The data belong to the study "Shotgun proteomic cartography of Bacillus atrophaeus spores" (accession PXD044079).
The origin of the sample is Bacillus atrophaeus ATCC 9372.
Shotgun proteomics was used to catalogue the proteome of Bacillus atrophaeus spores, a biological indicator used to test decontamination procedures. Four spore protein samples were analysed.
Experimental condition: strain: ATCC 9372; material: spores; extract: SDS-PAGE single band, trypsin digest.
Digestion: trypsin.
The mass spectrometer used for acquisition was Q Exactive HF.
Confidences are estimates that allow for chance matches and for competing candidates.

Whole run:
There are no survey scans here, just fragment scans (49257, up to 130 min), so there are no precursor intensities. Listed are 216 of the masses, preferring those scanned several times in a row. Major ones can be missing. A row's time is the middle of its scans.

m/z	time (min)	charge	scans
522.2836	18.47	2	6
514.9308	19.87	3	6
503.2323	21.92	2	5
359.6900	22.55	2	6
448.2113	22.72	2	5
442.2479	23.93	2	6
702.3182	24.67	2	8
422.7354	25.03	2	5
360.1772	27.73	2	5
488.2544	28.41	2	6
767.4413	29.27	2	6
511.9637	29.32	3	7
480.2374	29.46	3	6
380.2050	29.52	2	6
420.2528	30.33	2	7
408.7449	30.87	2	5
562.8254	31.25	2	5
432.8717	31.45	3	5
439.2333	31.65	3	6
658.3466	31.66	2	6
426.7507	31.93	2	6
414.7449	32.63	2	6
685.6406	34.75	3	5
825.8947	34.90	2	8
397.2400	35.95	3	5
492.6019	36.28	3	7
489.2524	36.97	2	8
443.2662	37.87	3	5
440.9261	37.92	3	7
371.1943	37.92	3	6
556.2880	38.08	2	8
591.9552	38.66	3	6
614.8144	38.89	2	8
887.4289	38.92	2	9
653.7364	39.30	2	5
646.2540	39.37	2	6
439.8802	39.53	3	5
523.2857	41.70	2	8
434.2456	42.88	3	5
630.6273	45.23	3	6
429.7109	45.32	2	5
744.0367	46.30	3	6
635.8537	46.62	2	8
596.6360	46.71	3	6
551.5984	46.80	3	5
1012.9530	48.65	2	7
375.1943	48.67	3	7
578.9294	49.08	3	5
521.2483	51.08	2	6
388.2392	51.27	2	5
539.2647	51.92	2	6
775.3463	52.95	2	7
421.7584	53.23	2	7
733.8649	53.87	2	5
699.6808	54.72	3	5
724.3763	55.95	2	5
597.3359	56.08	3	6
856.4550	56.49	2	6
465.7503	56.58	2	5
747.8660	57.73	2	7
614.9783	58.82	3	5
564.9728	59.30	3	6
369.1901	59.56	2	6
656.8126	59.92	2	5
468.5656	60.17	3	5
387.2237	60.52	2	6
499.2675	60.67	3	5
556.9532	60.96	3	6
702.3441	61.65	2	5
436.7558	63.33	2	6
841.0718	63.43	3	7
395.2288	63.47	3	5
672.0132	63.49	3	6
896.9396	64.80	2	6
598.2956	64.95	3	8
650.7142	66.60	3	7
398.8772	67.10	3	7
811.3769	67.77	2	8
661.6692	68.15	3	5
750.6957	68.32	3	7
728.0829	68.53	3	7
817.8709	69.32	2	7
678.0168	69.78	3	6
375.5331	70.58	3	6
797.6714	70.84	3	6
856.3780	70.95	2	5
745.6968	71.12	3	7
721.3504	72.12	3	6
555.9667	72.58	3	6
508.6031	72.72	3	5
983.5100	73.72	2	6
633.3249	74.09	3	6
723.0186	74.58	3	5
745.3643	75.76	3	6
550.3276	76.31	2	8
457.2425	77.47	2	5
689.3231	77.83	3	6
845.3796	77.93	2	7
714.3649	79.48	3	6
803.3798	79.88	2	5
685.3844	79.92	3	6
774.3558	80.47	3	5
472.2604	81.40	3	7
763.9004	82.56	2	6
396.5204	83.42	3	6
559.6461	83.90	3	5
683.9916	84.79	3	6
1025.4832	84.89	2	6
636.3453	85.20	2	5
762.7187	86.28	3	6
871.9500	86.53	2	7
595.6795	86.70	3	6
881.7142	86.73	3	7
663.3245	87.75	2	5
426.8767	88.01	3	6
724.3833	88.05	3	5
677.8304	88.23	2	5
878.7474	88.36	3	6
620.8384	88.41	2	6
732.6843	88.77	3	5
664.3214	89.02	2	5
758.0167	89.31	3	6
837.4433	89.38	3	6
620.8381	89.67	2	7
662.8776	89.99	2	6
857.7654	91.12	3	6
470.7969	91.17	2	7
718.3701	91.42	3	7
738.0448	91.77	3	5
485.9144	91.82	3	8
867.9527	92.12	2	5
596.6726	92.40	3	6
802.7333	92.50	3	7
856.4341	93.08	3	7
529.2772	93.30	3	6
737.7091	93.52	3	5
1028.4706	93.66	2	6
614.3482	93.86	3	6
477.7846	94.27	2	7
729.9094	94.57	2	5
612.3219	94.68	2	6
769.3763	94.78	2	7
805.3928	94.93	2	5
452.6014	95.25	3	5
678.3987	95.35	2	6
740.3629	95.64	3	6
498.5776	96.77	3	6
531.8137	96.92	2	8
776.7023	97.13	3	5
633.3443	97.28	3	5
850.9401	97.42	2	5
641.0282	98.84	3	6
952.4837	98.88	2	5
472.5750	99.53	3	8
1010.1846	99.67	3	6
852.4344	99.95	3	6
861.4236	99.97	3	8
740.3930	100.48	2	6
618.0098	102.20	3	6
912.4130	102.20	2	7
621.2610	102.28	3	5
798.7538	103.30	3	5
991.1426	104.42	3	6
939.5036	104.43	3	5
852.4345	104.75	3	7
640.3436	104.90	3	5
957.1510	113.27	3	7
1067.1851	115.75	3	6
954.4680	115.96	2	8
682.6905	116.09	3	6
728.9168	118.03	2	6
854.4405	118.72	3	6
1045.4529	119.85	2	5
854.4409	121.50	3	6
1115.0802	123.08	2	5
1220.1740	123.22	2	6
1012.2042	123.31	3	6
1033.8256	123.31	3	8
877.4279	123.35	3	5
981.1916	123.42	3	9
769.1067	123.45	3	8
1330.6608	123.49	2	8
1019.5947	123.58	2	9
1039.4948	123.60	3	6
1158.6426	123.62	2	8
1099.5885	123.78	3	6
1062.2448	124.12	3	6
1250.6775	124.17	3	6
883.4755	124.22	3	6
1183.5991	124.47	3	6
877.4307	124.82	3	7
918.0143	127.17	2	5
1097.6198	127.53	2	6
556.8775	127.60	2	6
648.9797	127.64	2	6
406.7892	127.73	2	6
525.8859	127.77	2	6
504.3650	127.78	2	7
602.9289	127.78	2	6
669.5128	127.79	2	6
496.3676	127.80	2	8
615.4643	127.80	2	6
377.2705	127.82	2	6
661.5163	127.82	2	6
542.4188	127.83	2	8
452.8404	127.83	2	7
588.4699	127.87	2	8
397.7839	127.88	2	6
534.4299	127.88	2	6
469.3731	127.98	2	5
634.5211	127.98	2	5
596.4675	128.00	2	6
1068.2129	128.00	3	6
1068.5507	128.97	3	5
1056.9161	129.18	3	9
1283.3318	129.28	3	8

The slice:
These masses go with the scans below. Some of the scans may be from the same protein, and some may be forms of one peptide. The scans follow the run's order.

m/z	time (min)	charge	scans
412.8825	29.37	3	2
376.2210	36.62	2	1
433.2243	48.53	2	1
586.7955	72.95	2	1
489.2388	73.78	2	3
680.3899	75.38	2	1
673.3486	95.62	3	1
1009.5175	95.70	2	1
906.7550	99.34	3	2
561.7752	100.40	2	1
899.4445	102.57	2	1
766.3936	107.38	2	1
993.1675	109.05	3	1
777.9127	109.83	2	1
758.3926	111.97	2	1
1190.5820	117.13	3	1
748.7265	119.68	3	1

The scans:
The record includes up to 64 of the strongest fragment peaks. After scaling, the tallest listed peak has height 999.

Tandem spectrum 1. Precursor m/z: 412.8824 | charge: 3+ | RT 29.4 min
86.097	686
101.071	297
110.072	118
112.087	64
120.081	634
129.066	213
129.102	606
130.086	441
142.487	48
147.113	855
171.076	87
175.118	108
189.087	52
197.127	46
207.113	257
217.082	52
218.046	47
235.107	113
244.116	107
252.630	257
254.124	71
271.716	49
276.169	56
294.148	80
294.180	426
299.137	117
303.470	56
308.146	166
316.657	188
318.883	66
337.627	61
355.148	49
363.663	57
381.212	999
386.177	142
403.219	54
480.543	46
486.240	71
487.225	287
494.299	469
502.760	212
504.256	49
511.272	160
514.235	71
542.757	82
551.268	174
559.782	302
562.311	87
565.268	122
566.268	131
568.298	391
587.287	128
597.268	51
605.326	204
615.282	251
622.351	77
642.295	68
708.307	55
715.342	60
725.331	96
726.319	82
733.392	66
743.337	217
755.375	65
Assignments: 147.113 y(1) +K, 294.180 y(2) +F, 381.212 y(3) +S, 494.299 y(4) +I, 622.351 y(5) +Q, 511.272 y(8)²⁺ +RDQ, 568.298 y(9)²⁺ +N, 487.225 b(4), 244.116 b(4)²⁺, 615.282 b(5) +Q, 308.146 b(5)²⁺, 743.337 b(6) +Q, 129.102 y(1)-H2O, 130.086 y(1)-NH3, 276.169 y(2)-H2O, 605.326 y(5)-NH3, 733.392 y(6)-NH3, 502.760 y(8)-NH3²⁺, 559.782 y(9)-NH3²⁺, 235.107 b(4)-H2O²⁺, 597.268 b(5)-H2O, 299.137 b(5)-H2O²⁺, 725.331 b(6)-H2O, 726.319 b(6)-NH3, 363.663 b(6)-NH3²⁺, 587.287 a(5), 715.342 a(6), 386.177 int NRD, 514.235 int NRDQ, 86.097 immonium L/I, 101.071 immonium Q, 112.087 immonium R-NH3, 120.081 immonium F
Hits:
1) TNRDQQISFK (confidence 99%)
Source protein: Inner spore coat protein (BATR1942_18400, A0ABM5M311)

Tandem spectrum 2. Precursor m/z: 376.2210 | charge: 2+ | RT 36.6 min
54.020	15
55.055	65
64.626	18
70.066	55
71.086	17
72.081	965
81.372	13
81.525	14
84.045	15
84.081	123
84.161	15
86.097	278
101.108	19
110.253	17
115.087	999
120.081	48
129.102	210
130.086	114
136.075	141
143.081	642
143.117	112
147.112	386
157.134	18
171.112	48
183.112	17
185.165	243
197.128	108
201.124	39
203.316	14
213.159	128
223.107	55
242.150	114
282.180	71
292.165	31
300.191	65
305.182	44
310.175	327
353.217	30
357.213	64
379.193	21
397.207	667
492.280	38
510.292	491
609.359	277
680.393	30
Assignments: 147.112 y(1) +K, 310.175 y(2) +Y, 397.207 y(3) +S, 510.292 y(4) +I, 609.359 y(5) +V, 305.182 y(5)²⁺, 680.393 y(6) +A, 143.081 b(2) +AA, 242.150 b(3) +V, 129.102 y(1)-H2O, 130.086 y(1)-NH3, 292.165 y(2)-H2O, 379.193 y(3)-H2O, 492.280 y(4)-H2O, 115.087 a(2), 143.117 int AV-CO, 171.112 int AV, 183.112 int IS-H2O, 185.165 int VI-CO, 201.124 int IS, 213.159 int VI, 282.180 int VIS-H2O, 300.191 int VIS, 72.081 immonium V, 84.081 immonium K-NH3, 86.097 immonium L/I, 101.108 immonium K, 136.075 immonium Y
Hits:
1) AAVISYK (confidence 99%)
Source protein: Inner spore coat protein (BATR1942_18400, A0ABM5M311)

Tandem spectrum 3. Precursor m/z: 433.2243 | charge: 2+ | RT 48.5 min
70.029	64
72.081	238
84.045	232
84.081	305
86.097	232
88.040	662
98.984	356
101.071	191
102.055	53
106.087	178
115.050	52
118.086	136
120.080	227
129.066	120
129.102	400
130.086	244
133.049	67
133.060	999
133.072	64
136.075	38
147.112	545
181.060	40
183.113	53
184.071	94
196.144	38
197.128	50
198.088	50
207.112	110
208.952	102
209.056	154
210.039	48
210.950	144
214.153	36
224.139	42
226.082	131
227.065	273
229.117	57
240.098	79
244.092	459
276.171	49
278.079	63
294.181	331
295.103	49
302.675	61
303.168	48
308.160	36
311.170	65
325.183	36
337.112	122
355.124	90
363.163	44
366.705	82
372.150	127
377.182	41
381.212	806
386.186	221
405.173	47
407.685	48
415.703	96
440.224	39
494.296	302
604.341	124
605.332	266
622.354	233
Against scan 1, this peptide measures about 371.19 Da lighter. Shared peaks include that scan's y(1), y(2), y(3), y(4) and y(5). Moved by the same mass: scan 1's b(5) to 244.092 (b(2) here), b(6) to 372.150 (b(3) here).
Assignments: 147.112 y(1) +K, 294.181 y(2) +F, 381.212 y(3) +S, 494.296 y(4) +I, 622.354 y(5) +Q, 244.092 b(2) +DQ, 372.150 b(3) +Q, 129.102 y(1)-H2O, 130.086 y(1)-NH3, 276.171 y(2)-H2O, 604.341 y(5)-H2O, 605.332 y(5)-NH3, 302.675 y(5)-H2O²⁺, 303.168 y(5)-NH3²⁺, 366.705 y(6)-H2O²⁺, 226.082 b(2)-H2O, 227.065 b(2)-NH3, 355.124 b(3)-NH3, 88.040 a(1), 84.045 immonium Q-NH3, 84.081 immonium K-NH3, 86.097 immonium L/I, 101.071 immonium Q, 120.080 immonium F
Hits:
1) DQQISFK (confidence 99%)
Source protein: Inner spore coat protein (BATR1942_18400, A0ABM5M311)

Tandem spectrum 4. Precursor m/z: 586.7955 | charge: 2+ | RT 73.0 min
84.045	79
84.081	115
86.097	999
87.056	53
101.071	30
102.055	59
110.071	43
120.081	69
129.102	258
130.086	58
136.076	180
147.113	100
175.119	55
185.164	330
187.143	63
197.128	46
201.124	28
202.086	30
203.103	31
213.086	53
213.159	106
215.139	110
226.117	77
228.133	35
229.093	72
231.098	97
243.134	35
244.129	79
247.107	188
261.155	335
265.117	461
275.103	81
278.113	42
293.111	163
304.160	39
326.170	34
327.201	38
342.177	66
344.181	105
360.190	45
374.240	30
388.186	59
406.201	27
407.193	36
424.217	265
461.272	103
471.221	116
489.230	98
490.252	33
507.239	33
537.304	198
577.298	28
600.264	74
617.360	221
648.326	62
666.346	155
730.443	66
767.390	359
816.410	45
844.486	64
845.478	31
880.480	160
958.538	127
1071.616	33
Assignments: 147.113 y(1) +K, 261.155 y(2) +N, 424.217 y(3) +Y, 537.304 y(4) +I, 666.346 y(5) +E, 767.390 y(6) +T, 880.480 y(7) +L, 293.111 b(2) +EY, 406.201 b(3) +L, 507.239 b(4) +T, 129.102 y(1)-H2O, 130.086 y(1)-NH3, 244.129 y(2)-NH3, 407.193 y(3)-NH3, 648.326 y(5)-H2O, 275.103 b(2)-H2O, 388.186 b(3)-H2O, 489.230 b(4)-H2O, 102.055 a(1), 265.117 a(2), 187.143 int LT-CO, 197.128 int LT-H2O, 203.103 int TE-CO, 213.086 int TE-H2O, 215.139 int LT, 231.098 int TE, 243.134 int EI, 278.113 int YN, 326.170 int LTE-H2O, 344.181 int LTE, 84.045 immonium E-H2O, 84.081 immonium K-NH3, 86.097 immonium L/I, 87.056 immonium N, 136.076 immonium Y
Hits:
1) EYLTEIYNK (confidence 99%)
Source protein: Inner spore coat protein (BATR1942_18400, A0ABM5M311)

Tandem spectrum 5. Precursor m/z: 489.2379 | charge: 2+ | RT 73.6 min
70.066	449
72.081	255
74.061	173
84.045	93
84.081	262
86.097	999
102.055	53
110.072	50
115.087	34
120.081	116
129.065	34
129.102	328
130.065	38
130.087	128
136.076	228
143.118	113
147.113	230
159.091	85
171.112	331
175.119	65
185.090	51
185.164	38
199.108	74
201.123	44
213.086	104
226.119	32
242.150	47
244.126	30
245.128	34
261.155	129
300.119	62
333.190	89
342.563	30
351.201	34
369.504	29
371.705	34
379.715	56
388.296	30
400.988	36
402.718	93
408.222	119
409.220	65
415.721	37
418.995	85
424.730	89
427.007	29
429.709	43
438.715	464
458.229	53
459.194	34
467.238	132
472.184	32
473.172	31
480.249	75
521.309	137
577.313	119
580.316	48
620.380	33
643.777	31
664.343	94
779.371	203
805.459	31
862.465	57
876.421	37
Assignments: 147.113 y(1) +K, 333.190 y(2) +W, 577.313 y(4) +PF, 664.343 y(5) +S, 779.371 y(6) +D, 876.421 y(7) +P, 438.715 y(7)²⁺, 199.108 b(2) +TP, 129.102 y(1)-H2O, 130.087 y(1)-NH3, 429.709 y(7)-H2O²⁺, 74.061 a(1), 171.112 a(2), 300.119 int PDS, 70.066 immonium P, 84.081 immonium K-NH3, 120.081 immonium F, 159.091 immonium W
Hits:
1) TPDSPFWK (confidence 99%)
Source protein: Inner spore coat protein (BATR1942_18400, A0ABM5M311)

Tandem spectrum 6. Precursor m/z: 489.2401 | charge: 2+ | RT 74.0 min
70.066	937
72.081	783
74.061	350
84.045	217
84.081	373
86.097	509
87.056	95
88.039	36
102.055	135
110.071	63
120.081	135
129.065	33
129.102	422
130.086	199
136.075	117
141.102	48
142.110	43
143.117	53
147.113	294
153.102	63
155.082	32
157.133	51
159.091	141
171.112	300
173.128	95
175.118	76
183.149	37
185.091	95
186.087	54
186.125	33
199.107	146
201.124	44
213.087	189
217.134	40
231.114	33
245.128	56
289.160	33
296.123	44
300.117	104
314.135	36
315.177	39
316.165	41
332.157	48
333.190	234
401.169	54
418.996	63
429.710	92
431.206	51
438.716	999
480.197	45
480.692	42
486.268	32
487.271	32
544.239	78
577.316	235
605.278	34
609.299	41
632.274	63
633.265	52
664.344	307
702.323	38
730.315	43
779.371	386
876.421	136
Same precursor as scan 5 and at about the same time. Recurring here: that scan's b(2), y(1), y(2), y(4), y(5), y(6), y(7) and y(7)²⁺.
Assignments: 147.113 y(1) +K, 333.190 y(2) +W, 577.316 y(4) +PF, 289.160 y(4)²⁺, 664.344 y(5) +S, 779.371 y(6) +D, 876.421 y(7) +P, 438.716 y(7)²⁺, 199.107 b(2) +TP, 314.135 b(3) +D, 401.169 b(4) +S, 129.102 y(1)-H2O, 130.086 y(1)-NH3, 316.165 y(2)-NH3, 429.710 y(7)-H2O²⁺, 296.123 b(3)-H2O, 74.061 a(1), 171.112 a(2), 185.091 int SP, 213.087 int PD, 217.134 int PF-CO, 245.128 int PF, 300.117 int PDS, 332.157 int SPF, 431.206 int PFW, 544.239 int PDSPF, 730.315 int PDSPFW, 70.066 immonium P, 84.081 immonium K-NH3, 88.039 immonium D, 120.081 immonium F, 159.091 immonium W
Hits:
1) TPDSPFWK (confidence 99%)
Source protein: Inner spore coat protein (BATR1942_18400, A0ABM5M311)

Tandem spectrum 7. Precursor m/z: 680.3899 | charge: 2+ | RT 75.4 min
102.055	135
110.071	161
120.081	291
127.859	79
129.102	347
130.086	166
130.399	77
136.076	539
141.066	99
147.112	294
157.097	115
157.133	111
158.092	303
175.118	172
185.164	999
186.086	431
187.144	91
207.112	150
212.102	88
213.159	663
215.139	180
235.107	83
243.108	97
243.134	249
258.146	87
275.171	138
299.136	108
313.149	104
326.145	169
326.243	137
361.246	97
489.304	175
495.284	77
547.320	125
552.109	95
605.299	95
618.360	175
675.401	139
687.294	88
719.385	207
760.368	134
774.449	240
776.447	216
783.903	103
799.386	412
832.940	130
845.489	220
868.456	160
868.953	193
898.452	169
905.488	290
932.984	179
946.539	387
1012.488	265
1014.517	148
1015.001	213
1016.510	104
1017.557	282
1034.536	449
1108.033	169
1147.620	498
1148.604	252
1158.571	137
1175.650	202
Assignments: 147.112 y(1) +K, 275.171 y(2) +Q, 489.304 y(4) +TI, 675.401 y(6) +SV, 776.447 y(7) +T, 905.488 y(8) +E, 1034.536 y(9) +E, 1147.620 y(10) +L, 213.159 b(2) +IV, 326.243 b(3) +L, 129.102 y(1)-H2O, 130.086 y(1)-NH3, 258.146 y(2)-NH3, 185.164 a(2), 102.055 immonium E
Hits:
1) IVLEETSVTIQK (confidence 99%)
Source protein: Iron-siderophore ABC transporter (ATP-binding protein) (BATR1942_20610, A0ABM5M4K7)
Looks chimeric with: NAGTATAGVAWTIK, 2+, precursor 680.86. Ions: 186.086 b(2), 243.108 b(3), 361.246 y(3), 547.320 y(4), 618.360 y(5), 774.449 y(7), 845.489 y(8), 946.539 y(9)

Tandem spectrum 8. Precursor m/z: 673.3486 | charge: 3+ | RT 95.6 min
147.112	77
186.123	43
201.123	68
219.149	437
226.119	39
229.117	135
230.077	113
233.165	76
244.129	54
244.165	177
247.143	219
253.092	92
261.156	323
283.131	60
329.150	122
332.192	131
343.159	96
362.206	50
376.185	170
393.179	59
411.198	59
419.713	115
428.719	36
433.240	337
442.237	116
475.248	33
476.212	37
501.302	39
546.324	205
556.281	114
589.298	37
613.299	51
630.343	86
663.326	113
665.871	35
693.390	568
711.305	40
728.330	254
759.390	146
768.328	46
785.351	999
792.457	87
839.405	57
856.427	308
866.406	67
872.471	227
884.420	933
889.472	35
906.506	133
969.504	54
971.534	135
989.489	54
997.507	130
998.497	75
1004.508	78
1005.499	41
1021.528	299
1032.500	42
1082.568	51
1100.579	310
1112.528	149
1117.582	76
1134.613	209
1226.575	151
Assignments: 147.112 y(1) +K, 261.156 y(2) +N, 332.192 y(3) +A, 433.240 y(4) +T, 546.324 y(5) +L, 693.390 y(6) +F, 792.457 y(7) +V, 906.506 y(8) +N, 1021.528 y(9) +D, 1134.613 y(10) +I, 329.150 b(3) +RGD, 442.237 b(4) +I, 556.281 b(5) +N, 613.299 b(6) +G, 728.330 b(7) +D, 785.351 b(8) +G, 393.179 b(8)²⁺, 884.420 b(9) +V, 997.507 b(10) +I, 1112.528 b(11) +D, 1226.575 b(12) +N, 663.326 b(13)²⁺ +V, 244.129 y(2)-NH3, 889.472 y(8)-NH3, 1004.508 y(9)-NH3, 1117.582 y(10)-NH3, 711.305 b(7)-NH3, 768.328 b(8)-NH3, 866.406 b(9)-H2O, 856.427 a(9), 969.504 a(10), 201.123 int DI-CO, 229.117 int DI, 230.077 int DN, 343.159 int DIN, 362.206 int FLT, 476.212 int DNVF
Hits:
1) RGDINGDGVIDNVFLTANK (confidence 99%)
Source protein: Inner spore coat protein (BATR1942_18400, A0ABM5M311)
Looks chimeric with: FVEVLEESGLPK, 2+, precursor 673.86. Ions: 244.165 y(2), 247.143 b(2), 376.185 b(3), 501.302 y(5), 630.343 y(6), 759.390 y(7), 872.471 y(8), 971.534 y(9), 1100.579 y(10)

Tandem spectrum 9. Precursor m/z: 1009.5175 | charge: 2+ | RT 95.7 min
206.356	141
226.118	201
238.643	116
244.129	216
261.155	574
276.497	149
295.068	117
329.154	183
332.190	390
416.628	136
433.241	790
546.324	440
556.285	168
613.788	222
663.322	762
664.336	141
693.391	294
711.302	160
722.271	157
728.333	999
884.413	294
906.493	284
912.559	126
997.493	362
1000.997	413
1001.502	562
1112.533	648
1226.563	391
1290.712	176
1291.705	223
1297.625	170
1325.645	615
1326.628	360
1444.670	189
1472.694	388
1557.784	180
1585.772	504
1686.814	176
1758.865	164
The same neutral mass as scan 8, in a different charge state and at about the same time. Shared peaks include scan 8's b(12), b(13)²⁺, y(2), y(3), y(4), y(5), y(6) and y(8).
Assignments: 261.155 y(2) +NK, 332.190 y(3) +A, 433.241 y(4) +T, 546.324 y(5) +L, 693.391 y(6) +F, 906.493 y(8) +NV, 1290.712 y(12), 329.154 b(3) +RGD, 556.285 b(5) +IN, 728.333 b(7) +GD, 884.413 b(9) +GV, 997.493 b(10) +I, 1112.533 b(11) +D, 1226.563 b(12) +N, 613.788 b(12)²⁺, 1325.645 b(13) +V, 663.322 b(13)²⁺, 1472.694 b(14) +F, 1585.772 b(15) +L, 1686.814 b(16) +T, 244.129 y(2)-NH3, 711.302 b(7)-NH3, 1557.784 a(15), 1000.997 precursor-NH3²⁺, 1001.502 precursor-NH3²⁺+i, 1291.705 y(12)+i
Hits:
1) RGDINGDGVIDNVFLTANK (confidence 99%)
Source protein: Inner spore coat protein (BATR1942_18400, A0ABM5M311)

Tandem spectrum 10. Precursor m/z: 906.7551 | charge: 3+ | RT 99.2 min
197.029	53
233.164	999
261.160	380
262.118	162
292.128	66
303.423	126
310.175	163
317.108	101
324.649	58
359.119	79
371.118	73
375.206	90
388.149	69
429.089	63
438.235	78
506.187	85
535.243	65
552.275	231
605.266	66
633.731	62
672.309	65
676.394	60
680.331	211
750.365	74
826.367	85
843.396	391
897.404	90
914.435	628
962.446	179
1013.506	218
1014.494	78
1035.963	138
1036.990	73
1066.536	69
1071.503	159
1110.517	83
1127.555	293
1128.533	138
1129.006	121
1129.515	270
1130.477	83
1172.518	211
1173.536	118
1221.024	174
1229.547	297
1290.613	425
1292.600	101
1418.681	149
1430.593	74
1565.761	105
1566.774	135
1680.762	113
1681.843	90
Assignments: 310.175 y(2) +YK, 438.235 y(3) +Q, 552.275 y(4) +N, 680.331 y(5) +Q, 843.396 y(6) +Y, 914.435 y(7) +A, 1013.506 y(8) +V, 1127.555 y(9) +N, 1290.613 y(10) +Y, 1418.681 y(11) +K, 1565.761 y(12) +F, 962.446 y(15)²⁺ +NED, 1035.963 y(16)²⁺ +F, 1071.503 y(17)²⁺ +A, 1129.006 y(18)²⁺ +D, 1172.518 y(19)²⁺ +S, 1229.547 y(20)²⁺ +N, 261.160 b(2) +IF, 375.206 b(3) +N, 535.243 y(4)-NH3, 826.367 y(6)-NH3, 897.404 y(7)-NH3, 1110.517 y(9)-NH3, 1221.024 y(20)-NH3²⁺, 233.164 a(2), 262.118 int FN, 292.128 int YQ, 317.108 int NSD, 359.119 int NED, 506.187 int FNED, 1129.515 y(18)²⁺+i, 1566.774 y(12)+i
Hits:
1) IFNSDAFNEDFKYNVAYQNQYK (confidence 99%)
Source protein: Inner spore coat protein (BATR1942_18400, A0ABM5M311)

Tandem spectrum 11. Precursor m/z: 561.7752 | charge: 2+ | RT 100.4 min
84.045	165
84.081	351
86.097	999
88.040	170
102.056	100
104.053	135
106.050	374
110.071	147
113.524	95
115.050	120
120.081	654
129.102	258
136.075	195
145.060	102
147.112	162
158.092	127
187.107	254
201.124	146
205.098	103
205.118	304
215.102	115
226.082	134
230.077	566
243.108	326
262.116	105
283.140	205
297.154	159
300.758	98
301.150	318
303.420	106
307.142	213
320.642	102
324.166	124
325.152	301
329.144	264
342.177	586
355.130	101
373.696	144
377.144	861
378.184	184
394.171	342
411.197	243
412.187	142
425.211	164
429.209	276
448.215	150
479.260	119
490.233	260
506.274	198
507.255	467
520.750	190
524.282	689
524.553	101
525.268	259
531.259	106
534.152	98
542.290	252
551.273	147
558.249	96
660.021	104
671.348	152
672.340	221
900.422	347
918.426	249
Assignments: 106.050 y(1) +S, 205.118 y(2) +V, 243.108 b(2) +QN, 342.177 b(3) +V, 429.209 b(4) +S, 542.290 b(5) +I, 918.426 b(9), 88.040 y(1)-H2O, 187.107 y(2)-H2O, 226.082 b(2)-NH3, 324.166 b(3)-H2O, 325.152 b(3)-NH3, 411.197 b(4)-H2O, 412.187 b(4)-NH3, 524.282 b(5)-H2O, 525.268 b(5)-NH3, 671.348 b(6)-H2O, 672.340 b(6)-NH3, 900.422 b(9)-H2O, 115.050 int GG, 201.124 int SI, 205.098 int FG, 215.102 int DV, 230.077 int GGD, 262.116 int FGG, 283.140 int NVS-H2O, 301.150 int NVS, 329.144 int GGDV, 377.144 int FGGD, 84.045 immonium Q-NH3, 86.097 immonium L/I, 120.081 immonium F
Hits:
1) QNVSIFGGDVS (confidence 99%)
Source protein: Inner spore coat protein (BATR1942_18400, A0ABM5M311)

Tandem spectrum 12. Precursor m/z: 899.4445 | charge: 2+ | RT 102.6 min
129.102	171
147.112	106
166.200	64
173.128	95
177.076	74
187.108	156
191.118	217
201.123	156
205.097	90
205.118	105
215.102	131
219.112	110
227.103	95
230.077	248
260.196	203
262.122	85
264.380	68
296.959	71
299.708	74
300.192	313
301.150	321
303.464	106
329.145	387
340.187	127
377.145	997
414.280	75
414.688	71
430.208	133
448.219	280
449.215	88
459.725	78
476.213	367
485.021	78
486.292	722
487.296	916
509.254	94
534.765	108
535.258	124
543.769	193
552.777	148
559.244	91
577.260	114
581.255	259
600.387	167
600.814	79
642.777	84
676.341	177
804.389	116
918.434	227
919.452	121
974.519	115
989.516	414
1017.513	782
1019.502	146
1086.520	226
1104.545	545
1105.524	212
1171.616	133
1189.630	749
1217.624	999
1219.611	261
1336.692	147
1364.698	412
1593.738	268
Relative to scan 11, the neutral mass is about 675.34 Da heavier. Shared peaks include that scan's y(2). Moved by the same mass: that scan's b(2) to 918.434 (b(8) here), b(3) to 1017.513 (b(9) here), b(4) to 1104.545 (b(10) here), b(5) to 1217.624 (b(11) here), b(9) to 1593.738 (b(15) here).
Assignments: 205.118 y(2) +VS, 581.255 y(6), 219.112 b(2) +AF, 676.341 b(6), 804.389 b(7) +Q, 918.434 b(8) +N, 459.725 b(8)²⁺, 1017.513 b(9) +V, 509.254 b(9)²⁺, 1104.545 b(10) +S, 552.777 b(10)²⁺, 1217.624 b(11) +I, 1364.698 b(12) +F, 1593.738 b(15) +GGD, 187.108 y(2)-H2O, 1105.524 y(11)-NH3, 1086.520 b(10)-H2O, 543.769 b(10)-H2O²⁺, 600.814 b(11)-NH3²⁺, 191.118 a(2), 989.516 a(9), 1189.630 a(11), 1336.692 a(12), 230.077 int GGD, 300.192 int VSI, 301.150 int NVS, 329.145 int GGDV, 377.145 int FGGD
Hits:
1) AFSVDRQNVSIFGGDVS (confidence 99%)
Source protein: Inner spore coat protein (BATR1942_18400, A0ABM5M311)

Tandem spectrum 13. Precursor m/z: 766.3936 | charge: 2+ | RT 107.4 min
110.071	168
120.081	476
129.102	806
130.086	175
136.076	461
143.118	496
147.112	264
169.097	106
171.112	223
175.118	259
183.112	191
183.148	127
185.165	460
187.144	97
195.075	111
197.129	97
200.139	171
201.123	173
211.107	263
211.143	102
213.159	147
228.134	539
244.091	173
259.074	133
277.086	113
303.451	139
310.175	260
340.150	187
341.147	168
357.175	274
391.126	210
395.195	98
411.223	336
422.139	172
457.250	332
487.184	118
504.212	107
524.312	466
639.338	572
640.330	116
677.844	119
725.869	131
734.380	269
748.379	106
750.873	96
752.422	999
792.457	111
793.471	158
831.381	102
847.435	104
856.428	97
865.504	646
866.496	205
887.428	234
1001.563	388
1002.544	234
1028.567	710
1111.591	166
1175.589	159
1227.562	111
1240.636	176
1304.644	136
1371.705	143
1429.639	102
Assignments: 147.112 y(1) +K, 310.175 y(2) +Y, 411.223 y(3) +T, 524.312 y(4) +L, 639.338 y(5) +D, 752.422 y(6) +L, 865.504 y(7) +I, 1028.567 y(8) +Y, 1175.589 y(9) +M(ox), 1304.644 y(10) +E, 228.134 b(2) +LN, 357.175 b(3) +E, 504.212 b(4) +M(ox), 129.102 y(1)-H2O, 130.086 y(1)-NH3, 211.107 b(2)-NH3, 340.150 b(3)-NH3, 487.184 b(4)-NH3, 200.139 a(2), 244.091 int NE, 259.074 int EM(ox)-H2O, 277.086 int EM(ox), 391.126 int NEM(ox), 136.076 immonium Y
Hits:
1) LNEM(ox)YILDLTYK (confidence 90%)
Source protein: Inner spore coat protein (BATR1942_18400, A0ABM5M311)

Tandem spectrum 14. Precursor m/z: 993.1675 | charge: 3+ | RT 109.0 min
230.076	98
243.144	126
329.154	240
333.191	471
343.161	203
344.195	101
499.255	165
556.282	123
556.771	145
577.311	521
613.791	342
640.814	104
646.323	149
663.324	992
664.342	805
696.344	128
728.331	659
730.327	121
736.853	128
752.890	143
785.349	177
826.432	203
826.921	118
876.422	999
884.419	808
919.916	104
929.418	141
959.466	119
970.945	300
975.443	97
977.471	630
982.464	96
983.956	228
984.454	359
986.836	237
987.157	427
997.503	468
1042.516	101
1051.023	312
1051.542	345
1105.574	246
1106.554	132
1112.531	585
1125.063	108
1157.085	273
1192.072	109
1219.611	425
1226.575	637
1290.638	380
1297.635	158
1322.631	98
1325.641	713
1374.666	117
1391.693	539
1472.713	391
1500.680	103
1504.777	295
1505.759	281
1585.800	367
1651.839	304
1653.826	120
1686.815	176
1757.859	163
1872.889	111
Assignments: 333.191 y(2) +WK, 577.311 y(4) +PF, 664.342 y(5) +S, 876.422 y(7) +PD, 977.471 y(8) +T, 1105.574 y(9) +K, 1219.611 y(10) +N, 1290.638 y(11) +A, 1391.693 y(12) +T, 696.344 y(12)²⁺, 1504.777 y(13) +L, 752.890 y(13)²⁺, 1651.839 y(14) +F, 826.432 y(14)²⁺, 1125.063 y(20)²⁺, 329.154 b(3) +RGD, 556.282 b(5) +IN, 728.331 b(7) +GD, 785.349 b(8) +G, 884.419 b(9) +V, 997.503 b(10) +I, 499.255 b(10)²⁺, 1112.531 b(11) +D, 556.771 b(11)²⁺, 1226.575 b(12) +N, 613.791 b(12)²⁺, 1325.641 b(13) +V, 663.324 b(13)²⁺, 1472.713 b(14) +F, 736.853 b(14)²⁺, 1585.800 b(15) +L, 1686.815 b(16) +T, 1757.859 b(17) +A, 1051.023 b(20)²⁺ +NKT, 1157.085 b(22)²⁺ +PD, 1322.631 b(25)²⁺ +SPF, 646.323 y(5)-H2O, 959.466 y(8)-H2O, 1374.666 y(12)-NH3, 1042.516 b(20)-NH3²⁺, 1192.072 b(23)-NH3²⁺, 986.836 precursor-H2O³⁺, 987.157 precursor-NH3³⁺, 230.076 int DN, 243.144 int NK, 343.161 int DIN, 344.195 int NKT
Hits:
1) RGDINGDGVIDNVFLTANKTPDSPFWK at M+1 (confidence 99%)
Source protein: Inner spore coat protein (BATR1942_18400, A0ABM5M311)

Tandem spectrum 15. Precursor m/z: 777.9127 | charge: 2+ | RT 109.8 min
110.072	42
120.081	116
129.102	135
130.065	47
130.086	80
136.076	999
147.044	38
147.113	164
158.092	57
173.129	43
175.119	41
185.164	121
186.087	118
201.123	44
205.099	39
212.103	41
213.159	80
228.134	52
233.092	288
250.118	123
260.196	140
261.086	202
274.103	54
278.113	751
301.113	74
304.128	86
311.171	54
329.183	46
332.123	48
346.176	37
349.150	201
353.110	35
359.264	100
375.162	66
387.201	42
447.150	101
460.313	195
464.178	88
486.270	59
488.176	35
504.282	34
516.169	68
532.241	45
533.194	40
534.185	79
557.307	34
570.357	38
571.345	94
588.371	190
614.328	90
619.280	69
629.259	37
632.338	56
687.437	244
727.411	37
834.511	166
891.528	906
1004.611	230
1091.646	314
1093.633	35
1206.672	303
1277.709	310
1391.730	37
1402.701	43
Assignments: 147.113 y(1) +K, 260.196 y(2) +L, 359.264 y(3) +V, 460.313 y(4) +T, 588.371 y(5) +Q, 687.437 y(6) +V, 834.511 y(7) +F, 891.528 y(8) +G, 1004.611 y(9) +L, 1091.646 y(10) +S, 1206.672 y(11) +D, 1277.709 y(12) +A, 278.113 b(2) +YN, 349.150 b(3) +A, 464.178 b(4) +D, 129.102 y(1)-H2O, 130.086 y(1)-NH3, 570.357 y(5)-H2O, 571.345 y(5)-NH3, 261.086 b(2)-NH3, 332.123 b(3)-NH3, 447.150 b(4)-NH3, 533.194 b(5)-H2O, 534.185 b(5)-NH3, 250.118 a(2), 158.092 int NA-CO, 173.129 int SL-CO, 185.164 int VL-CO, 186.087 int NA, 201.123 int SL, 205.099 int GF, 213.159 int VL, 228.134 int VQ, 274.103 int ADS, 301.113 int NAD, 311.171 int VQT-H2O, 329.183 int VQT, 120.081 immonium F, 136.076 immonium Y
Hits:
1) YNADSLGFVQTVLK (confidence 99%)
Source protein: Inner spore coat protein (BATR1942_18400, A0ABM5M311)

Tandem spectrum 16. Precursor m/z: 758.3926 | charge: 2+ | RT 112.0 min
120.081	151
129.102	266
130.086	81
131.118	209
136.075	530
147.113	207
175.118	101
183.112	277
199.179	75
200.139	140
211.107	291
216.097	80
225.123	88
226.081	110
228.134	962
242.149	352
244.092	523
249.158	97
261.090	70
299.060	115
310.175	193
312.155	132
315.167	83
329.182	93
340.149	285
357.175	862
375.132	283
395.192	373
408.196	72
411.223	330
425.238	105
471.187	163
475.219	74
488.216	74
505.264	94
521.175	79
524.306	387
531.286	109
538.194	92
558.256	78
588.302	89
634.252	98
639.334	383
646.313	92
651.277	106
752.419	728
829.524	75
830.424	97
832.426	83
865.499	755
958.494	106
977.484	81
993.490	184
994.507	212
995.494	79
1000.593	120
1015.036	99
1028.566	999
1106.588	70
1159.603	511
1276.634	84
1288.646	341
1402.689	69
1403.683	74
Relative to scan 13, this peptide measures about 16.00 Da lighter. Shared peaks include that scan's y(1), y(2), y(3), y(4), y(5), y(6), y(7) and y(8). Moved by the same mass: scan 13's b(4) to 488.216, y(9) to 1159.603, y(10) to 1288.646.
Assignments: 147.113 y(1) +K, 310.175 y(2) +Y, 411.223 y(3) +T, 524.306 y(4) +L, 639.334 y(5) +D, 752.419 y(6) +L, 865.499 y(7) +I, 1028.566 y(8) +Y, 1159.603 y(9) +M, 1288.646 y(10) +E, 1402.689 y(11) +N, 228.134 b(2) +LN, 357.175 b(3) +E, 488.216 b(4) +M, 651.277 b(5) +Y, 129.102 y(1)-H2O, 130.086 y(1)-NH3, 211.107 b(2)-NH3, 340.149 b(3)-NH3, 471.187 b(4)-NH3, 634.252 b(5)-NH3, 200.139 a(2), 329.182 a(3), 216.097 int NE-CO, 226.081 int NE-H2O, 244.092 int NE, 261.090 int EM, 375.132 int NEM, 408.196 int MYI, 505.264 int YILD, 538.194 int NEMY, 136.075 immonium Y, 1403.683 y(11)+i
Hits:
1) LNEMYILDLTYK (confidence 99%)
Source protein: Inner spore coat protein (BATR1942_18400, A0ABM5M311)

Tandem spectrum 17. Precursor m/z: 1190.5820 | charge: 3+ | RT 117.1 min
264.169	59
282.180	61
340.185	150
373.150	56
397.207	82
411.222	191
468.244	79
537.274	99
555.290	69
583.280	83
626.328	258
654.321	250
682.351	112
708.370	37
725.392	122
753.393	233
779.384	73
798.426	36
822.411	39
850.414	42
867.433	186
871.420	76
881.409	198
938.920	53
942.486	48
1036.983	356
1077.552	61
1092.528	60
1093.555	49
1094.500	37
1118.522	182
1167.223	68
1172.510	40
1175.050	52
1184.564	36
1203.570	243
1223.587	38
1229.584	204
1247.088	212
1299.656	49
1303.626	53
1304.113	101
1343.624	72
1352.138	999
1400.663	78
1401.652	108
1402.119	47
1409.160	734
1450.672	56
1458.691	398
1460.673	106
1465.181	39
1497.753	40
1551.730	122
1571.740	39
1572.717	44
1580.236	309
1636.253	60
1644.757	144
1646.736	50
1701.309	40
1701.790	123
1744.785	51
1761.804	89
Assignments: 537.274 y(4), 1229.584 y(10), 1761.804 y(14), 881.409 y(14)²⁺, 938.920 y(15)²⁺ +D, 1036.983 y(17)²⁺ +PV, 1118.522 y(18)²⁺ +Y, 1175.050 y(19)²⁺ +L, 1203.570 y(20)²⁺ +G, 1247.088 y(21)²⁺ +S, 1303.626 y(22)²⁺ +L, 1352.138 y(23)²⁺ +P, 1409.160 y(24)²⁺ +N, 1458.691 y(25)²⁺ +V, 1551.730 y(26)²⁺ +W, 1580.236 y(27)²⁺ +G, 1644.757 y(28)²⁺ +E, 1701.309 y(29)²⁺ +I, 282.180 b(3) +API, 411.222 b(4) +E, 468.244 b(5) +G, 654.321 b(6) +W, 753.393 b(7) +V, 867.433 b(8) +N, 1077.552 b(10) +PL, 1497.753 b(14), 1744.785 y(14)-NH3, 1343.624 y(23)-NH3²⁺, 1400.663 y(24)-NH3²⁺, 1571.740 y(27)-NH3²⁺, 1636.253 y(28)-NH3²⁺, 264.169 b(3)-H2O, 850.414 b(8)-NH3, 626.328 a(6), 725.392 a(7), 1184.564 precursor-H2O³⁺, 340.185 int PIE, 373.150 int EGW, 397.207 int PIEG, 583.280 int PIEGW, 682.351 int PIEGWV
Hits:
1) APIEGWVNPLSGLYPVDFNRDGTYELEAYQR (confidence 99%)
Source protein: Inner spore coat protein (BATR1942_18400, A0ABM5M311)

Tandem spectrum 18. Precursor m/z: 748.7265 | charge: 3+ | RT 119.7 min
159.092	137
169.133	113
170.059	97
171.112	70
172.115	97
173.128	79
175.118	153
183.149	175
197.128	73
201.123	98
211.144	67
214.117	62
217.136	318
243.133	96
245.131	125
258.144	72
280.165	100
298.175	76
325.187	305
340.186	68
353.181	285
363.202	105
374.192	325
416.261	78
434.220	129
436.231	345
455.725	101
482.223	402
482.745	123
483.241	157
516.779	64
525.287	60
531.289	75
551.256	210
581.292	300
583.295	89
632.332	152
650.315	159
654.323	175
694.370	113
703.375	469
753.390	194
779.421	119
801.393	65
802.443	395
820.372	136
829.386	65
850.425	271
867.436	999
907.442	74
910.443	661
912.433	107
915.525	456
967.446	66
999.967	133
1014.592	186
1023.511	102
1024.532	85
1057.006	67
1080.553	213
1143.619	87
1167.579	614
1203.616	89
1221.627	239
Compared with scan 17, this peptide measures about 1325.57 Da lighter. The peaks in common include scan 17's b(6), b(7) and b(8). Shifted by that mass, divided by the ion's charge: scan 17's y(14) to 436.231 (y(3) here), y(17)²⁺ to 374.192 (y(6)²⁺ here).
Assignments: 175.118 y(1) +R, 436.231 y(3) +FN, 551.256 y(4) +D, 374.192 y(6)²⁺ +PV, 910.443 y(7) +Y, 455.725 y(7)²⁺, 1023.511 y(8) +L, 1080.553 y(9) +G, 1167.579 y(10) +S, 654.323 b(6), 753.390 b(7) +V, 867.436 b(8) +N, 1221.627 b(12), 1203.616 b(12)-H2O, 169.133 int PV-CO, 171.112 int GL, 173.128 int LS-CO, 183.149 int PI-CO, 197.128 int PV, 201.123 int LS, 211.144 int PI, 214.117 int VN, 243.133 int IE, 258.144 int LSG, 280.165 int PLS-H2O, 298.175 int PLS, 325.187 int NPL, 340.186 int PIE, 159.092 immonium W
Hits:
1) APIEGWVNPLSGLYPVDFNR (confidence 90%)
Source protein: Inner spore coat protein (BATR1942_18400, A0ABM5M311)

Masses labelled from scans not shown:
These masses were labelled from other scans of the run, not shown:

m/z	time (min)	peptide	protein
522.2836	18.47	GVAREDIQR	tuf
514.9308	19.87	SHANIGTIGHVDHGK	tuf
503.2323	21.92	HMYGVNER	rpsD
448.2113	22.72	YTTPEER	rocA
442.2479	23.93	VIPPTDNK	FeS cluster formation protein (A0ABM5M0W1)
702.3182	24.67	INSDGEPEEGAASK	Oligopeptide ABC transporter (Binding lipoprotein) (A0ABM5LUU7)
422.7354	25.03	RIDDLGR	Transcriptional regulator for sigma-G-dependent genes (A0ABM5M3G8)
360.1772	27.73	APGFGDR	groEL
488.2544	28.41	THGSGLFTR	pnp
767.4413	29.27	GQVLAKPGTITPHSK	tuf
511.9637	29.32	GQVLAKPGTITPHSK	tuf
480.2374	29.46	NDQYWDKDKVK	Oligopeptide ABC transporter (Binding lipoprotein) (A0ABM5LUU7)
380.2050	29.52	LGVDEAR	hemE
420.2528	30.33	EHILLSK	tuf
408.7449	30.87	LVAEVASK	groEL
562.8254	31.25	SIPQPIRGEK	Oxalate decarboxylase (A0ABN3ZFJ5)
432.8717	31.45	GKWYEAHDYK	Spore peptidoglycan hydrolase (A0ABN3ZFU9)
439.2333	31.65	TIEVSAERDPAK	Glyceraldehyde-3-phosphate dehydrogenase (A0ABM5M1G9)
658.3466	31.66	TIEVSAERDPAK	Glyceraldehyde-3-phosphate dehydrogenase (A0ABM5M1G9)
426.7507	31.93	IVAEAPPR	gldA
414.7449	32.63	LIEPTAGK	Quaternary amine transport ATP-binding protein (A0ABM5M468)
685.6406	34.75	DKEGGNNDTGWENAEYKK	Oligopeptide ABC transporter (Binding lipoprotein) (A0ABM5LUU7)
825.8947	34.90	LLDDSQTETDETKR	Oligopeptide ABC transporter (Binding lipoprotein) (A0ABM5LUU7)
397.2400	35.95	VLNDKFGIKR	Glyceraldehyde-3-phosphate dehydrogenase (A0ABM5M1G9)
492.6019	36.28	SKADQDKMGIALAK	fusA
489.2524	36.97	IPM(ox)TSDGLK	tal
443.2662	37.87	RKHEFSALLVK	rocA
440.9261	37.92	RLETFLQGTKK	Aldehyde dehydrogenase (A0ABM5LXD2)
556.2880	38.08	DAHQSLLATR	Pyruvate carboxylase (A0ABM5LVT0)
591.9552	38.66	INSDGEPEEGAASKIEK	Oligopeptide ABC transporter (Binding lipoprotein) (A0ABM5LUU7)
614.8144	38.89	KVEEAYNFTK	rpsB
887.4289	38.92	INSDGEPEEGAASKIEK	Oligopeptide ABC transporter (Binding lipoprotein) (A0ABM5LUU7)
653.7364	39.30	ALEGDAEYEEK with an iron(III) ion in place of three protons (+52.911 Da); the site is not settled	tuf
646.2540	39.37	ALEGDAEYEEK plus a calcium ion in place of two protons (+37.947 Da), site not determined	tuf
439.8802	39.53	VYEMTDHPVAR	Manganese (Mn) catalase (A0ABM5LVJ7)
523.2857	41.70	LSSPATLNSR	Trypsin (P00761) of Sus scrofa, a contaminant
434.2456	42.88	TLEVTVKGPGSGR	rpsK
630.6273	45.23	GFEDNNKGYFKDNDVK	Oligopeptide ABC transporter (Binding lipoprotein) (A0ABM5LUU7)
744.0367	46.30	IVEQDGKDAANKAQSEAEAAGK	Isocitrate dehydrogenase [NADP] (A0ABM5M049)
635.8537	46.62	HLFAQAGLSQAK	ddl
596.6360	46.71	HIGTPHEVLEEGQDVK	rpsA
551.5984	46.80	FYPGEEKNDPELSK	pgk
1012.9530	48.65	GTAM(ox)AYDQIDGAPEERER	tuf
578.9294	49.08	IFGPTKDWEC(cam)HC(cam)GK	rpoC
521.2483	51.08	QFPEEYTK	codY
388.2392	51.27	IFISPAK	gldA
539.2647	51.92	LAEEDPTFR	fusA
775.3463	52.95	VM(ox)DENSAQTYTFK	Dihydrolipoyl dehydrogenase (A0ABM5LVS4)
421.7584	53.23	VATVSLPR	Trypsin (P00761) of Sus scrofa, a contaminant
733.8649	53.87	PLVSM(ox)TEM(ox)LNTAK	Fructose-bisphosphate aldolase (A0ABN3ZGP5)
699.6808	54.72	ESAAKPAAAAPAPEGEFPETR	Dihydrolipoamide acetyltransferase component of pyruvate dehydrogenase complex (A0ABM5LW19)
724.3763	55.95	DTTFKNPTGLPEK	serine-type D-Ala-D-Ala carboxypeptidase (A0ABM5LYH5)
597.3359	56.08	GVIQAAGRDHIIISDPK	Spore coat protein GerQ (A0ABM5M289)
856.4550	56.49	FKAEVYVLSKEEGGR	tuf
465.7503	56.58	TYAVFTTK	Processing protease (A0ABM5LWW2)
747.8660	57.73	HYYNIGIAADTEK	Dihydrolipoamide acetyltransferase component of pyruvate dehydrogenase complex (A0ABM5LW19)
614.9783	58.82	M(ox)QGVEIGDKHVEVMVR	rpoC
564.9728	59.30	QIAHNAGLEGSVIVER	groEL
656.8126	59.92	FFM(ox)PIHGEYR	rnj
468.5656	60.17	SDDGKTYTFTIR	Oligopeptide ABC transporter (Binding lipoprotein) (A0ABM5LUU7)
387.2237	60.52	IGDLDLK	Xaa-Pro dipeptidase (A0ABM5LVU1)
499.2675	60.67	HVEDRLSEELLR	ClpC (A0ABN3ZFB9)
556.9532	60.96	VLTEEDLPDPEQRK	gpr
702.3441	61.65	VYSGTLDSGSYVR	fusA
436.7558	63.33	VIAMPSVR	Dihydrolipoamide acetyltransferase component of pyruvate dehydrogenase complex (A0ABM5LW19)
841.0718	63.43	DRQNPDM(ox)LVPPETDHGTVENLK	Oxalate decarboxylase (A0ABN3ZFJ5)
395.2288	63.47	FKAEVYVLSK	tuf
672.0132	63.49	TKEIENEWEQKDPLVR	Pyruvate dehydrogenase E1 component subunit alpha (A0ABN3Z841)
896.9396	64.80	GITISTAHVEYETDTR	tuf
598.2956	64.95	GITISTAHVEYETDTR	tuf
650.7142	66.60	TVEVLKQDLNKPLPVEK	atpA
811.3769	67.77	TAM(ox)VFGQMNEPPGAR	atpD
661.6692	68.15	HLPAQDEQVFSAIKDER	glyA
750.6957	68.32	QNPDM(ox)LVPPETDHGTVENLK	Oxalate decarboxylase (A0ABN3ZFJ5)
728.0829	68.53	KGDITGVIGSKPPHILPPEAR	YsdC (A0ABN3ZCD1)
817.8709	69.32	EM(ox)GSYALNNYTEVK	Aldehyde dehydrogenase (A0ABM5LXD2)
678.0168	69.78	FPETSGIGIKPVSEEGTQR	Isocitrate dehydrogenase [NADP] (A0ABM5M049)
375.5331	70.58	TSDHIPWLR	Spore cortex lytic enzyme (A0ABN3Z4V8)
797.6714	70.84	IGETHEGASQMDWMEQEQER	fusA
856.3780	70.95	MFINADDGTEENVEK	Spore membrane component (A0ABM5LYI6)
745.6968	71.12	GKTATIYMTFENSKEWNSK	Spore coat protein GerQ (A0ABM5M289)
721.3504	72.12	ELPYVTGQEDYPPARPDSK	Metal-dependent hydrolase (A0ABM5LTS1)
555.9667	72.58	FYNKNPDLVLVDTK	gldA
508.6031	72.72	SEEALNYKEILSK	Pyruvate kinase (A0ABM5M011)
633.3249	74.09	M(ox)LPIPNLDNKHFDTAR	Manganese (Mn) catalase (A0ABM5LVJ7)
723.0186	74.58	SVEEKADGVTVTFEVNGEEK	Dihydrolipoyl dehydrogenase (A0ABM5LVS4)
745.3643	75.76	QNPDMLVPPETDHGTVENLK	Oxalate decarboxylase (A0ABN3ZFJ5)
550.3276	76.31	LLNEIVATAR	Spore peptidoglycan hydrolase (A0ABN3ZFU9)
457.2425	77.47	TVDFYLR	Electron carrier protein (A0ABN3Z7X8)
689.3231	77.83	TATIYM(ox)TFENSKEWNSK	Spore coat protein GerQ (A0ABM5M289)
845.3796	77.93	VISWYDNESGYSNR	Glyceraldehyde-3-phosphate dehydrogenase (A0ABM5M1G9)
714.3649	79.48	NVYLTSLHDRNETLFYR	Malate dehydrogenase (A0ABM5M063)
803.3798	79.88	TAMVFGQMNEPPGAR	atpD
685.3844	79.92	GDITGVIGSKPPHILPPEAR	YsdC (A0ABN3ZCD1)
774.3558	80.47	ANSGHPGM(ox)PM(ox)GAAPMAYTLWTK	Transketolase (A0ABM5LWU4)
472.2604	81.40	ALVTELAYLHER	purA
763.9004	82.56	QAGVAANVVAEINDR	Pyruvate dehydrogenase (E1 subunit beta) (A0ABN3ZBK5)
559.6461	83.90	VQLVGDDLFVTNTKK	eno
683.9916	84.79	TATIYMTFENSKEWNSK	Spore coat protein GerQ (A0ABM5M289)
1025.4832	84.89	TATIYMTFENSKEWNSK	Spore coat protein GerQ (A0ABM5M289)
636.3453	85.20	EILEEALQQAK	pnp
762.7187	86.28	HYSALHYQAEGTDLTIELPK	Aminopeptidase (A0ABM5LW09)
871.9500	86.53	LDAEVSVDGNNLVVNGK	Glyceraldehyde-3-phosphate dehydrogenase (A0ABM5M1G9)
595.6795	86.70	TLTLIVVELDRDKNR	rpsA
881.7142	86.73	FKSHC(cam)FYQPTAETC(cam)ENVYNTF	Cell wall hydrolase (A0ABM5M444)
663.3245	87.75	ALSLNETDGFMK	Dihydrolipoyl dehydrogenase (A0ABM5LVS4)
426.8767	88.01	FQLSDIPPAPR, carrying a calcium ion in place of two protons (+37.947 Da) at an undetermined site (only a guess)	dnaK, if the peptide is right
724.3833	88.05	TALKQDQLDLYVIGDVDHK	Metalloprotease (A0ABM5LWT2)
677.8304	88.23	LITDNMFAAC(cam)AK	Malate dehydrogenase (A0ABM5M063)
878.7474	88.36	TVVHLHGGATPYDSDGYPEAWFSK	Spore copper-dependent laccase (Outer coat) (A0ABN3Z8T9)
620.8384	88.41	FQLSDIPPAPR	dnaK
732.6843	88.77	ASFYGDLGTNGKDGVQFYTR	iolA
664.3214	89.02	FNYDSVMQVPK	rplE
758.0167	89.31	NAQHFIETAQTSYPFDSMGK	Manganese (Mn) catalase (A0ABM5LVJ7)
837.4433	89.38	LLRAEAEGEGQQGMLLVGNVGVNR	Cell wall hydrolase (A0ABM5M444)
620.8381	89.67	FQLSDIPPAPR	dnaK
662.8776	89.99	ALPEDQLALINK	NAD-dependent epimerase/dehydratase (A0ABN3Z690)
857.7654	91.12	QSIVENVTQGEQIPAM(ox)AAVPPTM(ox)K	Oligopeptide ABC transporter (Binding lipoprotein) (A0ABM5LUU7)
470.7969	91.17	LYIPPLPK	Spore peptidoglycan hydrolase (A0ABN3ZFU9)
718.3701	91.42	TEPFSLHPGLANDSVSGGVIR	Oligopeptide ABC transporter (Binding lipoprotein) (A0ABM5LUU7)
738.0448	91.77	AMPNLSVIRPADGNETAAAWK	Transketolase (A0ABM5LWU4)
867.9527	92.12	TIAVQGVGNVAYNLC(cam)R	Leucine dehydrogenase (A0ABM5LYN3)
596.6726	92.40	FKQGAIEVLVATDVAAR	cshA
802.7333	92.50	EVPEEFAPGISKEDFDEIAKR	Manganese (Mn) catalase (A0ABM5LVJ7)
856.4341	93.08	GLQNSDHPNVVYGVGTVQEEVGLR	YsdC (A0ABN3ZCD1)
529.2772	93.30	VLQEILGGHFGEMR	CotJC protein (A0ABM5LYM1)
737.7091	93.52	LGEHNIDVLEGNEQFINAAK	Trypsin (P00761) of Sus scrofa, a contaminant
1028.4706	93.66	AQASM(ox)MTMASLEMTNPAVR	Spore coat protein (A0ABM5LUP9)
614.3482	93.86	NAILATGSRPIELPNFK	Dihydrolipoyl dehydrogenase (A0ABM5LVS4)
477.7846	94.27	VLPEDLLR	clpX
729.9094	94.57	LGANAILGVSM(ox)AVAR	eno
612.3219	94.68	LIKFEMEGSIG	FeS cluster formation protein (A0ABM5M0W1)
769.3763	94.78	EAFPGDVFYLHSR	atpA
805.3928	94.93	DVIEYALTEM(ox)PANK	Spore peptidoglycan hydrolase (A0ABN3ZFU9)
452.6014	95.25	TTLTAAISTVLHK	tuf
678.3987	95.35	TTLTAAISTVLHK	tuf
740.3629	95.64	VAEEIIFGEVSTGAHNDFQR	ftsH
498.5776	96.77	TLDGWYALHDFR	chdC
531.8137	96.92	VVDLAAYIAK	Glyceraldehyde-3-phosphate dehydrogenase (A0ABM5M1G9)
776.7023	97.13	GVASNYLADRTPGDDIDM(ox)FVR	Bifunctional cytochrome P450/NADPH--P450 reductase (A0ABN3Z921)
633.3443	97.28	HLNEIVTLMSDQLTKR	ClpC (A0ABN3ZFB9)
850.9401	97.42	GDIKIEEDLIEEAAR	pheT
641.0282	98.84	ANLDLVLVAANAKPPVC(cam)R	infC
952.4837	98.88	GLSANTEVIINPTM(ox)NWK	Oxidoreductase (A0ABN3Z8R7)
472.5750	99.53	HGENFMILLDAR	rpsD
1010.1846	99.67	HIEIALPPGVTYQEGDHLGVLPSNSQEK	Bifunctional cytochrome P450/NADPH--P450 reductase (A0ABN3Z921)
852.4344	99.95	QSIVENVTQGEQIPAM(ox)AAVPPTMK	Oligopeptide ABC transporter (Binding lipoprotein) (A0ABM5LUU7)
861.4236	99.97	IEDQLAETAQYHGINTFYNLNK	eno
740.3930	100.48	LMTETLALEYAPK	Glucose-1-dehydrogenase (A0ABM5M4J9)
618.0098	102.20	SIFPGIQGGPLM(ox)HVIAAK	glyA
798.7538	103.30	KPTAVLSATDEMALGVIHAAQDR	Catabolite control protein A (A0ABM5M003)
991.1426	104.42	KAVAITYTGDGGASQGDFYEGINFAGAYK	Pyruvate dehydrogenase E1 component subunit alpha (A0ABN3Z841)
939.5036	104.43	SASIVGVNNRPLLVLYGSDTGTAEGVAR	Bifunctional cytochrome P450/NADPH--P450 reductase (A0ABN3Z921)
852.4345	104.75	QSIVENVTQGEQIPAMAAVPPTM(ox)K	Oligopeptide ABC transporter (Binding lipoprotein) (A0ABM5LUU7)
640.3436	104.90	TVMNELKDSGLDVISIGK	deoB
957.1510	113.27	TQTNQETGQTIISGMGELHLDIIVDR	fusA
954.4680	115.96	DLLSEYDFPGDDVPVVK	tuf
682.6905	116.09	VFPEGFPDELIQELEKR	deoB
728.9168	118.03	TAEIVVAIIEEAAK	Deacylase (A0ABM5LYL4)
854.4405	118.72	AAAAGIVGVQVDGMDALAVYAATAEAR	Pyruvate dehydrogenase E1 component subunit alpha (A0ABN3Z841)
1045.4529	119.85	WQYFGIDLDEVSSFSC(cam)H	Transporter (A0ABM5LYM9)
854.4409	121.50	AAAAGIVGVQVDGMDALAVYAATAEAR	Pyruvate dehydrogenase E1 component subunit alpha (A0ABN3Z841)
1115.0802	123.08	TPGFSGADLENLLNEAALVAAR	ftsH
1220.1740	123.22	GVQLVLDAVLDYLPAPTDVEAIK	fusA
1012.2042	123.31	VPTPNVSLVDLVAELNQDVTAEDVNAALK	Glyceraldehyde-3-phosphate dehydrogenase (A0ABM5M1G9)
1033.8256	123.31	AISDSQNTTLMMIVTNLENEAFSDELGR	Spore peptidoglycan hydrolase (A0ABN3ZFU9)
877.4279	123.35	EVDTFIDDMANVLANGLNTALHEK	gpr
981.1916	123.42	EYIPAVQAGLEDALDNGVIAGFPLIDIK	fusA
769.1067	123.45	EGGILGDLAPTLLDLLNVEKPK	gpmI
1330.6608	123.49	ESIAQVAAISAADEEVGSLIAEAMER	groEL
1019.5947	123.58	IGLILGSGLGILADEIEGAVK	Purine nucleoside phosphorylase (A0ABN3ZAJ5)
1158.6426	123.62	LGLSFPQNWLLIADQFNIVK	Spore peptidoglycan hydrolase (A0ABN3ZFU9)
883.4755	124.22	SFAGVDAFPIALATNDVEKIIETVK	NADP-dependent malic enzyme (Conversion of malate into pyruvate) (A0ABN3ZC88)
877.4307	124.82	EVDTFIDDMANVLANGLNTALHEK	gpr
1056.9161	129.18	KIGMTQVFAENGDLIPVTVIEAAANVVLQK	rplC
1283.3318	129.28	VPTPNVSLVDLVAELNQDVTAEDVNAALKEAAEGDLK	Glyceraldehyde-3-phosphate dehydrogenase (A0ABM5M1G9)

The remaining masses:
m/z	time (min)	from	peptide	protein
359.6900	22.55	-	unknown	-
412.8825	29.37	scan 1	TNRDQQISFK	Inner spore coat protein (A0ABM5M311)
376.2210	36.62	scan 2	AAVISYK	Inner spore coat protein (A0ABM5M311)
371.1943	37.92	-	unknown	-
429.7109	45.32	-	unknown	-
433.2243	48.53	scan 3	DQQISFK	Inner spore coat protein (A0ABM5M311)
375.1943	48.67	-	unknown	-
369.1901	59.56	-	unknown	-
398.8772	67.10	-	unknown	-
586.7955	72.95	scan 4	EYLTEIYNK	Inner spore coat protein (A0ABM5M311)
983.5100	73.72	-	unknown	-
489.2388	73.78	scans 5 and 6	TPDSPFWK	Inner spore coat protein (A0ABM5M311)
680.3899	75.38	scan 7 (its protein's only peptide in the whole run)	IVLEETSVTIQK	Iron-siderophore ABC transporter (ATP-binding protein) (A0ABM5M4K7) (rests on one peptide)
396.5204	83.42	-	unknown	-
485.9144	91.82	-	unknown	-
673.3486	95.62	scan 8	RGDINGDGVIDNVFLTANK	Inner spore coat protein (A0ABM5M311)
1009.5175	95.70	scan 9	RGDINGDGVIDNVFLTANK	Inner spore coat protein (A0ABM5M311)
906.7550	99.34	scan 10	IFNSDAFNEDFKYNVAYQNQYK	Inner spore coat protein (A0ABM5M311)
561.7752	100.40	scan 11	QNVSIFGGDVS	Inner spore coat protein (A0ABM5M311)
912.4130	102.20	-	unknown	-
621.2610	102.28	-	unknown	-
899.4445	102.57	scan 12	AFSVDRQNVSIFGGDVS	Inner spore coat protein (A0ABM5M311)
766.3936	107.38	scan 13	LNEM(ox)YILDLTYK	Inner spore coat protein (A0ABM5M311)
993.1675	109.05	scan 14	RGDINGDGVIDNVFLTANKTPDSPFWK at M+1	Inner spore coat protein (A0ABM5M311)
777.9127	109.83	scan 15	YNADSLGFVQTVLK	Inner spore coat protein (A0ABM5M311)
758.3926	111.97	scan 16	LNEMYILDLTYK	Inner spore coat protein (A0ABM5M311)
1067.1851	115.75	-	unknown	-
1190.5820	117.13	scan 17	APIEGWVNPLSGLYPVDFNRDGTYELEAYQR	Inner spore coat protein (A0ABM5M311)
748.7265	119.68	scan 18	APIEGWVNPLSGLYPVDFNR	Inner spore coat protein (A0ABM5M311)
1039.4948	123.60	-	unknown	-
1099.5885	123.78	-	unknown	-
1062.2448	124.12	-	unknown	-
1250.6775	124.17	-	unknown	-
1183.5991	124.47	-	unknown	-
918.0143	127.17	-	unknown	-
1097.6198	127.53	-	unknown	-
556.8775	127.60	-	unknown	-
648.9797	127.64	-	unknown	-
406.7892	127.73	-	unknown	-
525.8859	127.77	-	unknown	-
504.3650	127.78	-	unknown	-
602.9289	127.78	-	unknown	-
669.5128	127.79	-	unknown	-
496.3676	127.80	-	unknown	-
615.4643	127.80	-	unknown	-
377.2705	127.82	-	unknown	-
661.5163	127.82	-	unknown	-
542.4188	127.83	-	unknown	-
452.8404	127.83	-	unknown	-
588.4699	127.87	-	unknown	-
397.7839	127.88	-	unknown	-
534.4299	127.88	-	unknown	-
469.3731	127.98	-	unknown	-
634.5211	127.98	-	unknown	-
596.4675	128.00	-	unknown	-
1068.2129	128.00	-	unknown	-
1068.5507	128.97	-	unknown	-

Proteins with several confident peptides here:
- Scans 1, 2, 3, 4, 5, 6, 8, 9, 10, 11, 12, 13, 14, 15, 16, 17 and 18: 14 peptides of Inner spore coat protein (BATR1942_18400, A0ABM5M311). These scans cover residues 79-105, 116-125, 175-215, 218-226, 232-262, 267-280 and 285-301 of its 301 residues.